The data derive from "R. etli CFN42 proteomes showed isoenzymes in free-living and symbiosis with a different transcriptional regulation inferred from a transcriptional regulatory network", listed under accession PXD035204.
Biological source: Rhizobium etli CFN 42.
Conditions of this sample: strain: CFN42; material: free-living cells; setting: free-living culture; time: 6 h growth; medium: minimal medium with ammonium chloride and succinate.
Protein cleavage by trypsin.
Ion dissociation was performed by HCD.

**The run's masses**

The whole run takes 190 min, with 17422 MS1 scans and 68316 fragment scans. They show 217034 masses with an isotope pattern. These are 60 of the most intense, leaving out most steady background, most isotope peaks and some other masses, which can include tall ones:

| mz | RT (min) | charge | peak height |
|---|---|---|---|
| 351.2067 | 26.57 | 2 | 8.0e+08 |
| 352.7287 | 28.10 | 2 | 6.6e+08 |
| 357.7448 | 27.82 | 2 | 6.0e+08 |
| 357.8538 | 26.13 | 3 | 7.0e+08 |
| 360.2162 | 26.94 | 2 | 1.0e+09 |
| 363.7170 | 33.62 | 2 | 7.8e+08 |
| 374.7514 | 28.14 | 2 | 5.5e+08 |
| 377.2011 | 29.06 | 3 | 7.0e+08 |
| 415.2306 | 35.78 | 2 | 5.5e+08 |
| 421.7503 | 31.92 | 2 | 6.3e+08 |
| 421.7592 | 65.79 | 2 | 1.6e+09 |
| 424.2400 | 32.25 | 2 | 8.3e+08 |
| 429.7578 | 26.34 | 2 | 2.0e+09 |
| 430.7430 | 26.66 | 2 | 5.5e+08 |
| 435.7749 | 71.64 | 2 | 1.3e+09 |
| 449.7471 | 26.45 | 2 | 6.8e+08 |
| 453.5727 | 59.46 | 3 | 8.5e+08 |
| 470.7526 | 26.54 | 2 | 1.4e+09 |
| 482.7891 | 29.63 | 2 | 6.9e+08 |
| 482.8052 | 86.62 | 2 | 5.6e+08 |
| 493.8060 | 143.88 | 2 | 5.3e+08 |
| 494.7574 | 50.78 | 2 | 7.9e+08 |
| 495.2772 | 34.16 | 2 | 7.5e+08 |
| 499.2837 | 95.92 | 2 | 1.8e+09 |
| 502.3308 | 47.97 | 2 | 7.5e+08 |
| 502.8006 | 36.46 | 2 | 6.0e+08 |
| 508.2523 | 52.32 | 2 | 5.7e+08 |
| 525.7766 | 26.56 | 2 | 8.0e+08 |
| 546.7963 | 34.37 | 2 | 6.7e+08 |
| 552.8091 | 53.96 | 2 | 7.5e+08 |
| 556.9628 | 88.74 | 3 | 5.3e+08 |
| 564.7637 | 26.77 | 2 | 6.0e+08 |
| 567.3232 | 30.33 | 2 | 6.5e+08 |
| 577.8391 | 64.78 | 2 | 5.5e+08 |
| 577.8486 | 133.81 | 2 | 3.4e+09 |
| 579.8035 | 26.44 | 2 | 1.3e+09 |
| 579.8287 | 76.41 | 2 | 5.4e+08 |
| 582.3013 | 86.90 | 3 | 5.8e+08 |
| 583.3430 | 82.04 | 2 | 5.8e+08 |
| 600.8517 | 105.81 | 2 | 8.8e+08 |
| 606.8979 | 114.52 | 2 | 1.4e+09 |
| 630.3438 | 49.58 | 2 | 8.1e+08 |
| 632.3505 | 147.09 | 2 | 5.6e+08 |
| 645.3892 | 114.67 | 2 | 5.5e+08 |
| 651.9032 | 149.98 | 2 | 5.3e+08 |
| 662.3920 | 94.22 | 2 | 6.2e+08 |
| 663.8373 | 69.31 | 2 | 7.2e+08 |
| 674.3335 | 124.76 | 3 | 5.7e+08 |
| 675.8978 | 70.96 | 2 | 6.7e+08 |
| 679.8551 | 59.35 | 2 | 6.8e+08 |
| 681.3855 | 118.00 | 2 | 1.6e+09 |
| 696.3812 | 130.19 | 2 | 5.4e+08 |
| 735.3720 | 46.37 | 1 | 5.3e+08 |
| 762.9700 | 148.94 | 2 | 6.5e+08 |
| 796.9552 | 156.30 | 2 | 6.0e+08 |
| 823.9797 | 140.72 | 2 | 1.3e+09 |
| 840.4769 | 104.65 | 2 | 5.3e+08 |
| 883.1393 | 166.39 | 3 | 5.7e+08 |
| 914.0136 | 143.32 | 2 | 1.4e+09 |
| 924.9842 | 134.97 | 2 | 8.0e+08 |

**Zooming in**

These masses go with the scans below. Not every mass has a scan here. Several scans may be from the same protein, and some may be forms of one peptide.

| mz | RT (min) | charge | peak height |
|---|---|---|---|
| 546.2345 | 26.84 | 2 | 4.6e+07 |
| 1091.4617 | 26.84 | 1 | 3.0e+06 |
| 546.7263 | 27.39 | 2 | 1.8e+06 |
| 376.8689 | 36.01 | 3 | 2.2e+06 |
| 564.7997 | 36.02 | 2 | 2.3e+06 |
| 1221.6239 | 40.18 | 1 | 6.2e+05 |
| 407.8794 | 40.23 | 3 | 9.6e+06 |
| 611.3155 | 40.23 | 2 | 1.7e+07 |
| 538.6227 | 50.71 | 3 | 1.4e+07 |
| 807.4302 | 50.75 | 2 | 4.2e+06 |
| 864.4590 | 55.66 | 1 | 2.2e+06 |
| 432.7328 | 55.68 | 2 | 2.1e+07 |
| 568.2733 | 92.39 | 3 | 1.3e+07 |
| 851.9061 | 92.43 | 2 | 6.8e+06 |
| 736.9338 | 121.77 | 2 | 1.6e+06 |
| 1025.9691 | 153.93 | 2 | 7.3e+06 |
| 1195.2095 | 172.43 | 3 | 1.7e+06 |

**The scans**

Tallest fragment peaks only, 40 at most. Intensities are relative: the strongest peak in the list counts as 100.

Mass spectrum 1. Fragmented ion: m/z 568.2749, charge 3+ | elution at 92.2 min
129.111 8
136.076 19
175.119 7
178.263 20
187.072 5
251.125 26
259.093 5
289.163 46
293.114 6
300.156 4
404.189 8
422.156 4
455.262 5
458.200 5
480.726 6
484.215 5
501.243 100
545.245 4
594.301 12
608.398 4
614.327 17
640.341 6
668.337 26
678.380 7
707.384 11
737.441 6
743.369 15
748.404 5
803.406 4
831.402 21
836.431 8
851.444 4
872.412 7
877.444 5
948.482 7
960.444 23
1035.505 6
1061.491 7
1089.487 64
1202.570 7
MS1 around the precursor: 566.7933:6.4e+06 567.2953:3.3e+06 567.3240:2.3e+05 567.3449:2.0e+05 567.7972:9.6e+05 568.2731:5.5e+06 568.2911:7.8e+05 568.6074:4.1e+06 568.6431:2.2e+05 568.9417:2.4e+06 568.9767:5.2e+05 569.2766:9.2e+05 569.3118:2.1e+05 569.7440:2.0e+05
Assignments: y1 at 175.119; y2 at 289.163; y3 at 404.189; y4 at 501.243; y4++ at 251.125; y5 at 614.327; y6 at 743.369; y7 at 872.412; b4 at 458.200; b6 at 668.337; b7 at 831.402; b8 at 960.444; b8++ at 480.726; b9 at 1089.487; b9++ at 545.245; b10 at 1202.570; y4-NH3 at 484.215; a6 at 640.341; a7 at 803.406; a9 at 1061.491; internal-GE at 187.072; internal-EE at 259.093; internal-YE at 293.114; internal-YEE at 422.156; Y immonium at 136.076
Call: DGERPIYEELPDNR, 99%
From: Outer membrane protein, OmpA family (RHE_CH02417, Q2K7J1)

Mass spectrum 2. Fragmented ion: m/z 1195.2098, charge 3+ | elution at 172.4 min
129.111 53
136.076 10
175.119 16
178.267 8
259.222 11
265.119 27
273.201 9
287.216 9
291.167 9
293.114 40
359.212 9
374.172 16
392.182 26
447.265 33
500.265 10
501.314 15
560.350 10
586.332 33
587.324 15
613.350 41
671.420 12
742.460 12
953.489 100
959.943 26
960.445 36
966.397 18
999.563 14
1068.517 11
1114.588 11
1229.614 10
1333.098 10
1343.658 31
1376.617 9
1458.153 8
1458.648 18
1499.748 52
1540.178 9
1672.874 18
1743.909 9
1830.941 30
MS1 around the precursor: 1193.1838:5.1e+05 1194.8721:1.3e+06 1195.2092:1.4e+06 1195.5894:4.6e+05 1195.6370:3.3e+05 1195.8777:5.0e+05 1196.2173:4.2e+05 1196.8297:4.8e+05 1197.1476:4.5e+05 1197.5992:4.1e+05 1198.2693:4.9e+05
Assignments: y1 at 175.119; y4 at 500.265; y5 at 613.350; y9 at 953.489; y10 at 1068.517; y17++ at 959.943; y23++ at 1333.098; y24++ at 1376.617; y25++ at 1458.153; b2 at 293.114; b3 at 392.182; b3-H2O at 374.172; a2 at 265.119; Y immonium at 136.076; y17++ 13C at 960.445; y25++ 13C at 1458.648
Call: EYVLYYSPELYEDPDRGYFDDPGADLPPMR at M+1, 90%
From: Outer membrane protein, OmpA family (RHE_CH02417, Q2K7J1)

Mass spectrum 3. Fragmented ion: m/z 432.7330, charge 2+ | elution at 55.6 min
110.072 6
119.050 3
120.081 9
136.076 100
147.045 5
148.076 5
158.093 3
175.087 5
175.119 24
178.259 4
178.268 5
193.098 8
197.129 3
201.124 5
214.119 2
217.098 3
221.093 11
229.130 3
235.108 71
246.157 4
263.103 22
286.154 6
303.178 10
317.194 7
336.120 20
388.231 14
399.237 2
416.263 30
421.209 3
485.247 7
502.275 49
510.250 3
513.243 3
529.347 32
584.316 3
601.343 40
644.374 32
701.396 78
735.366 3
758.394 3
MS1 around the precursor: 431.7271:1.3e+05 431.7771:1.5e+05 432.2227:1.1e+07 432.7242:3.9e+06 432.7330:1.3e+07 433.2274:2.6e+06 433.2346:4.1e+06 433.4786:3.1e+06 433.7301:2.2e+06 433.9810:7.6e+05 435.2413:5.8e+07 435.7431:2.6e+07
Assignments: y1 at 175.119; y2 at 303.178; y3 at 416.263; y4 at 529.347; y5 at 644.374; y6 at 701.396; b2 at 221.093; b3 at 336.120; y1-NH3 at 158.093; y2-NH3 at 286.154; y3-NH3 at 399.237; a2 at 193.098; Y immonium at 136.076
Call: YGDIIQR, 99%
From: Outer membrane protein, OmpA family (RHE_CH02417, Q2K7J1)
Looks chimeric with: DFVNAAAR, charge 2, m/z 432.22; its peaks: y2 at 246.157; b2 at 263.103; y3 at 317.194; y4 at 388.231; y5 at 502.275; y6 at 601.343

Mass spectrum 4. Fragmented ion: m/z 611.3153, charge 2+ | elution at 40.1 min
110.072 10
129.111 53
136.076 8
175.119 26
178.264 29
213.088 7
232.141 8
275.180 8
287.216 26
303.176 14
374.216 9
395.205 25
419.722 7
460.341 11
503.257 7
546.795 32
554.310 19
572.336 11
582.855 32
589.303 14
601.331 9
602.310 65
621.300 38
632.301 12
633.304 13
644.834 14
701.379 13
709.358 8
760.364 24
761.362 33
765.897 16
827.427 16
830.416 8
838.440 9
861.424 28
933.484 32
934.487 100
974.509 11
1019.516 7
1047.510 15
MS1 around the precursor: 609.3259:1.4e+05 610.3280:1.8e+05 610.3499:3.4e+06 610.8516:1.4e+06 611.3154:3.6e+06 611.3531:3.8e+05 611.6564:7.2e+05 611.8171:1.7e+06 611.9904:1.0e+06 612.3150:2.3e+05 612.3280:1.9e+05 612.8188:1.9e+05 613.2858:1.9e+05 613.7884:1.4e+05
Assignments: y1 at 175.119; y3 at 395.205; y5 at 621.300; y9++ at 546.795; b5 at 601.331; b7 at 827.427; b9 at 1047.510; y7-NH3 at 861.424; y8-NH3 at 974.509; b2-H2O at 213.088; a9 at 1019.516; parent-H2O++ at 602.310; Y immonium at 136.076
Call: ETITRPEGYR, 90%
From: Outer membrane protein, OmpA family (RHE_CH02417, Q2K7J1)

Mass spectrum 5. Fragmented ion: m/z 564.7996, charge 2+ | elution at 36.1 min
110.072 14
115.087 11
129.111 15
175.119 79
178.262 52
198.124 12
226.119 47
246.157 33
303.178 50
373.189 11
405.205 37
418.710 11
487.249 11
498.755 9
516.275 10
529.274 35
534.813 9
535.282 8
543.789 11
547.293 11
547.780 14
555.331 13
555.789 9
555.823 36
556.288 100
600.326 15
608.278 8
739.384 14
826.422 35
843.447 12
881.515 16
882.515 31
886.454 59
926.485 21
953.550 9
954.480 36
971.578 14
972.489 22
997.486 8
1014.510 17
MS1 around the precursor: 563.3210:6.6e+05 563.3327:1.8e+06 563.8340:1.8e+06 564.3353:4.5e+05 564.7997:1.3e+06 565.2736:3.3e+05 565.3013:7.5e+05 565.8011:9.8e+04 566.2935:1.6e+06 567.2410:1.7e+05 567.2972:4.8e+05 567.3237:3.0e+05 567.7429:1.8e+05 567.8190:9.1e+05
Assignments: y1 at 175.119; y2 at 246.157; y3 at 303.178; y5 at 529.274; y9++ at 516.275; b2 at 226.119; b3 at 373.189; b5 at 600.326; b7 at 826.422; b9 at 954.480; y7-NH3 at 739.384; y8-NH3 at 886.454; y9-NH3 at 1014.510; b7-NH3++ at 405.205; a2 at 198.124; a9 at 926.485; parent-NH3++ at 556.288
Call: PQFARPEGAR, 99%
From: Outer membrane protein, OmpA family (RHE_CH02417, Q2K7J1)

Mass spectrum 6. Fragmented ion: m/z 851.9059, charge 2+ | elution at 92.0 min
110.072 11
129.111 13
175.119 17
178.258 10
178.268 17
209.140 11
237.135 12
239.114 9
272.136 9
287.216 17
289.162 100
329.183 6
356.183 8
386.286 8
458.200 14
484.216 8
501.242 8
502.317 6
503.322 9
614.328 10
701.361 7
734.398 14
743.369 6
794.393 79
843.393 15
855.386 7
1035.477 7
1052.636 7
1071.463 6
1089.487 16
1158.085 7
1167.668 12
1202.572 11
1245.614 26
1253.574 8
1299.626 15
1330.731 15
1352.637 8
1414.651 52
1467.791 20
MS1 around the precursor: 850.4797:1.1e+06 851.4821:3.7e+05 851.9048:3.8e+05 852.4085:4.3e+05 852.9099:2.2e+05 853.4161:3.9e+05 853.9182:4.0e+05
Same neutral mass as scan 1, in a different charge state and at about the same time. The peaks in common include scan 1's b4, b9, b10, y1, y2, y4, y5 and y6.
Assignments: y1 at 175.119; y2 at 289.162; y4 at 501.242; y5 at 614.328; y6 at 743.369; y8 at 1035.477; y10 at 1245.614; y11++ at 701.361; y13++ at 794.393; b4 at 458.200; b9 at 1089.487; b10 at 1202.572; b11 at 1299.626; b12 at 1414.651; y2-NH3 at 272.136; y4-NH3 at 484.216; y7-NH3 at 855.386; parent-NH3++ at 843.393
Call: DGERPIYEELPDNR, 99%
From: Outer membrane protein, OmpA family (RHE_CH02417, Q2K7J1)

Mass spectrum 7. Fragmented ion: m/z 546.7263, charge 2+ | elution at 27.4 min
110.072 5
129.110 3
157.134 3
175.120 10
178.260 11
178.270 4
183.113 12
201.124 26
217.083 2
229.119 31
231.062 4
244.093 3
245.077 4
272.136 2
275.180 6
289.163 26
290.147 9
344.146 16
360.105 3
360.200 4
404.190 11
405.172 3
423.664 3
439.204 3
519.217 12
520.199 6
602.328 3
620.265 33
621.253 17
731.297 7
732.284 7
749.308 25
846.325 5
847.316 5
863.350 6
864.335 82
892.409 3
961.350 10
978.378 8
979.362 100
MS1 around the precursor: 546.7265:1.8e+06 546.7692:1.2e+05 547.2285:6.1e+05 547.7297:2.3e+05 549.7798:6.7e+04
Assignments: y1 at 175.120; y2 at 289.163; y3 at 404.190; y4 at 519.217; y5 at 620.265; y6 at 749.308; y7 at 864.335; y8 at 979.362; b2 at 229.119; b3 at 344.146; y2-NH3 at 272.136; y6-H2O at 731.297; y6-NH3 at 732.284; y7-H2O at 846.325; y7-NH3 at 847.316; y7-H2O++ at 423.664; y8-H2O at 961.350; a2 at 201.124; internal-TD at 217.083; internal-DD at 231.062; internal-DQ(deam) at 245.077; internal-DDQ(deam) at 360.105
Call: IDDQ(deam)TDDNR, 90%
From: Outer membrane protein, OmpA family (RHE_CH02417, Q2K7J1)

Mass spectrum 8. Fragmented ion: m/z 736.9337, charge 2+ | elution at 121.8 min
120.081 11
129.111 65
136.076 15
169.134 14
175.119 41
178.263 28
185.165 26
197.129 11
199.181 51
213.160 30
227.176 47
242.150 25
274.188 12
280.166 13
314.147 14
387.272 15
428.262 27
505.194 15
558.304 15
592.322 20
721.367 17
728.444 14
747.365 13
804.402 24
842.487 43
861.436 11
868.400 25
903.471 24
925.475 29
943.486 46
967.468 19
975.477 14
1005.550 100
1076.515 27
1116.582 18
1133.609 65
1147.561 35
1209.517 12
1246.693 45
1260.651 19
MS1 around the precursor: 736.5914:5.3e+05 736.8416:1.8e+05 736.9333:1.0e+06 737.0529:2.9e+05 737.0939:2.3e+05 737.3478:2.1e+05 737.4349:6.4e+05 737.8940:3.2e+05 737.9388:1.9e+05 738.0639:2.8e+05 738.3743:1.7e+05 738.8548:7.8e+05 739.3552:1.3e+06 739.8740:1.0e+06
Assignments: y1 at 175.119; y2 at 274.188; y3 at 387.272; y6 at 728.444; y7 at 842.487; y8 at 1005.550; y9 at 1133.609; y10 at 1246.693; b2 at 227.176; y9-NH3 at 1116.582; a2 at 199.181; internal-VI-CO at 185.165; internal-VI at 213.160; internal-IQ at 242.150; Y immonium at 136.076
Call: LIIQYNNQVIVR, 99%
From: Outer membrane protein, OmpA family (RHE_CH02417, Q2K7J1)

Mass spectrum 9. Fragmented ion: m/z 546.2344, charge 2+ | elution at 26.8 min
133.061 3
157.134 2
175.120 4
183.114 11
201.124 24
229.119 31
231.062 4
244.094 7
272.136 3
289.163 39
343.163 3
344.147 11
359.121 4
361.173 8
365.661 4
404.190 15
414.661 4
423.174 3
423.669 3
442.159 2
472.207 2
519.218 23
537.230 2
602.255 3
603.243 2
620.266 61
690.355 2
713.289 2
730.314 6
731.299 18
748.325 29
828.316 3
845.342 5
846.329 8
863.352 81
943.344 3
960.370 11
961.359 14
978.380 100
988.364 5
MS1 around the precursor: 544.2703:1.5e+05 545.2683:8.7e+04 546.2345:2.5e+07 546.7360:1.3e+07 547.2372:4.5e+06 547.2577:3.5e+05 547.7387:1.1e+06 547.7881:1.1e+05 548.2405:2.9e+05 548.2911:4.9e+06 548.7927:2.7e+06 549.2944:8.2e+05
Compared with scan 7, this peptide measures about 0.98 Da lighter. Recurring here: that scan's b2, b3, y1, y2, y3, y4 and y5. Shifted by that mass: scan 7's y6 to 748.325, y7 to 863.352, y8 to 978.380.
Assignments: y1 at 175.120; y2 at 289.163; y3 at 404.190; y4 at 519.218; y5 at 620.266; y6 at 748.325; y7 at 863.352; y8 at 978.380; b2 at 229.119; b3 at 344.147; b4 at 472.207; y2-NH3 at 272.136; y5-H2O at 602.255; y5-NH3 at 603.243; y6-H2O at 730.314; y6-NH3 at 731.299; y6-H2O++ at 365.661; y7-H2O at 845.342; y7-NH3 at 846.329; y7-H2O++ at 423.174; y7-NH3++ at 423.669; y8-H2O at 960.370; y8-NH3 at 961.359; a2 at 201.124; parent-H2O++ at 537.230; internal-DD at 231.062; internal-DQ at 244.094; internal-DDQ at 359.121
Call: IDDQTDDNR, 99%
From: Outer membrane protein, OmpA family (RHE_CH02417, Q2K7J1)

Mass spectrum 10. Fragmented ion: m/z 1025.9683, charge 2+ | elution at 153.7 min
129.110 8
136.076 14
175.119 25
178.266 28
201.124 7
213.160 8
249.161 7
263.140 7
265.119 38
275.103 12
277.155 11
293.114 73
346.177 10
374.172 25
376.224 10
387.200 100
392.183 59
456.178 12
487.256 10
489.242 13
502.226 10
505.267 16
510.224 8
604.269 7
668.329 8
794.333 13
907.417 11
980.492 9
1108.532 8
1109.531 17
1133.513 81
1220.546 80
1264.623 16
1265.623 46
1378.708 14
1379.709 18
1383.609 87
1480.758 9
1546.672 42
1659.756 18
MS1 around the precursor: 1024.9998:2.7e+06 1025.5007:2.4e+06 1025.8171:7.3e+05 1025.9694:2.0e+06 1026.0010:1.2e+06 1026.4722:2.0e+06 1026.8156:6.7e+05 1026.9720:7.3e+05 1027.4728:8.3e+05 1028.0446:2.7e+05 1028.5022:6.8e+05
Assignments: y1 at 175.119; y3 at 387.200; y4 at 502.226; y6 at 794.333; y7 at 907.417; y9 at 1133.513; y10 at 1220.546; y11 at 1383.609; y12 at 1546.672; y13 at 1659.756; b2 at 293.114; b3 at 392.183; b4 at 505.267; b5 at 668.329; y8-NH3++ at 510.224; b2-H2O at 275.103; b3-H2O at 374.172; b4-H2O at 487.256; a2 at 265.119; internal-VL at 213.160; internal-LY-CO at 249.161; internal-YV at 263.140; internal-LY at 277.155; internal-YVL at 376.224; Y immonium at 136.076
Call: EYVLYYSPELYEDPDR, 99%
From: Outer membrane protein, OmpA family (RHE_CH02417, Q2K7J1)
Looks chimeric with: DLNNNTIGVEYLVDQGER, charge 2, m/z 1025.00; its peaks: y4 at 489.242; y5 at 604.269; y9 at 1108.532; y11 at 1264.623

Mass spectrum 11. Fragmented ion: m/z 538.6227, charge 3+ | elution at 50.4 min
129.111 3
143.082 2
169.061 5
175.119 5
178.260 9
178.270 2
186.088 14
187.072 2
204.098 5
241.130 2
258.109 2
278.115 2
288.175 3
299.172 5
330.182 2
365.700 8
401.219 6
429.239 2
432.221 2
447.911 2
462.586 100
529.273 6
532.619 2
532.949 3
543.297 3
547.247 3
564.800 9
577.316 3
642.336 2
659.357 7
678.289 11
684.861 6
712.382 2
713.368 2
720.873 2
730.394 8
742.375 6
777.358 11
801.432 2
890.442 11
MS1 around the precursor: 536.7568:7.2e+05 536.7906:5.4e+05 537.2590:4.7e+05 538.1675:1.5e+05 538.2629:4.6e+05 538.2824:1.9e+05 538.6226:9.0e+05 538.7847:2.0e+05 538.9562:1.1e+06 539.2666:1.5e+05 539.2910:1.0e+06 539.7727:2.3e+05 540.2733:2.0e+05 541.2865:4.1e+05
Assignments: y1 at 175.119; y4 at 432.221; y5 at 529.273; y10++ at 564.800; y12+++ at 462.586; b9++ at 543.297; b12++ at 684.861; y13-NH3++ at 742.375; parent-H2O+++ at 532.619; parent-NH3+++ at 532.949
Call: LDTRPQFARPEGAR, 90%
From: Outer membrane protein, OmpA family (RHE_CH02417, Q2K7J1)

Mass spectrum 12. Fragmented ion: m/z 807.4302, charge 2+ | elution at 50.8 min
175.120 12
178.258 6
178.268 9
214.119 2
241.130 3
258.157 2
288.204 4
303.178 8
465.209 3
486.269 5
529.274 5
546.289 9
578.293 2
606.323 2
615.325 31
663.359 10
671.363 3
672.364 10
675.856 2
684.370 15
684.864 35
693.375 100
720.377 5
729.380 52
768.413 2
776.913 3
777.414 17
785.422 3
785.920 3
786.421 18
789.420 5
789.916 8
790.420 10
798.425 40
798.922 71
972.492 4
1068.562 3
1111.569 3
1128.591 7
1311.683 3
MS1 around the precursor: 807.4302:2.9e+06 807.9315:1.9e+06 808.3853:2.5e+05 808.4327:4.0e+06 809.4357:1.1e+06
Against scan 5, this peptide measures about 485.26 Da heavier. Shared peaks include scan 5's y1, y3 and y5. Moved by the same mass: that scan's b7 to 1311.683 (b11 here).
Assignments: y1 at 175.120; y3 at 303.178; y5 at 529.274; y10 at 1128.591; y12++ at 693.375; b4 at 486.269; b11 at 1311.683; b13++ at 720.377; y10-NH3 at 1111.569; y12-H2O++ at 684.370; b9-NH3 at 1068.562; b12-H2O++ at 675.856; parent-H2O++ at 798.425; parent-NH3++ at 798.922; internal-TR at 258.157
Call: LDTRPQFARPEGAR, 90%
From: Outer membrane protein, OmpA family (RHE_CH02417, Q2K7J1)

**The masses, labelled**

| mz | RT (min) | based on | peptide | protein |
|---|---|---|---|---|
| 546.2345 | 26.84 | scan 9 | IDDQTDDNR | Outer membrane protein, OmpA family (Q2K7J1) |
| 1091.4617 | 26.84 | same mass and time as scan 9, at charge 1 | IDDQTDDNR | Outer membrane protein, OmpA family (Q2K7J1) |
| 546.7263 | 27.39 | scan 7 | IDDQ(deam)TDDNR | Outer membrane protein, OmpA family (Q2K7J1) |
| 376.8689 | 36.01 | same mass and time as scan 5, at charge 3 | PQFARPEGAR | Outer membrane protein, OmpA family (Q2K7J1) |
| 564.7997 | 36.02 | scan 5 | PQFARPEGAR | Outer membrane protein, OmpA family (Q2K7J1) |
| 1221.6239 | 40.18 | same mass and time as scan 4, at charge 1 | ETITRPEGYR | Outer membrane protein, OmpA family (Q2K7J1) |
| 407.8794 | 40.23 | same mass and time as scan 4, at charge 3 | ETITRPEGYR | Outer membrane protein, OmpA family (Q2K7J1) |
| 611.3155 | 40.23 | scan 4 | ETITRPEGYR | Outer membrane protein, OmpA family (Q2K7J1) |
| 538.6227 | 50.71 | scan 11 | LDTRPQFARPEGAR | Outer membrane protein, OmpA family (Q2K7J1) |
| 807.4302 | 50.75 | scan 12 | LDTRPQFARPEGAR | Outer membrane protein, OmpA family (Q2K7J1) |
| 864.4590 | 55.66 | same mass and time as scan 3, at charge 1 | YGDIIQR | Outer membrane protein, OmpA family (Q2K7J1) |
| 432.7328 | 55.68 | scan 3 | YGDIIQR | Outer membrane protein, OmpA family (Q2K7J1) |
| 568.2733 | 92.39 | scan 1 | DGERPIYEELPDNR | Outer membrane protein, OmpA family (Q2K7J1) |
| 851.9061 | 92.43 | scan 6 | DGERPIYEELPDNR | Outer membrane protein, OmpA family (Q2K7J1) |
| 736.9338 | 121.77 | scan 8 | LIIQYNNQVIVR | Outer membrane protein, OmpA family (Q2K7J1) |
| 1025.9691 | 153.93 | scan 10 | EYVLYYSPELYEDPDR | Outer membrane protein, OmpA family (Q2K7J1) |
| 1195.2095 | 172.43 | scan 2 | EYVLYYSPELYEDPDRGYFDDPGADLPPMR at M+1 | Outer membrane protein, OmpA family (Q2K7J1) |

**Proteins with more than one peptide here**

- Scans 1, 2, 3, 4, 5, 6, 7, 8, 9, 10, 11 and 12: 9 peptides of Outer membrane protein, OmpA family (RHE_CH02417, Q2K7J1). These scans cover residues 441-475, 485-498, 501-510, 518-524 and 533-562 of its 738 residues.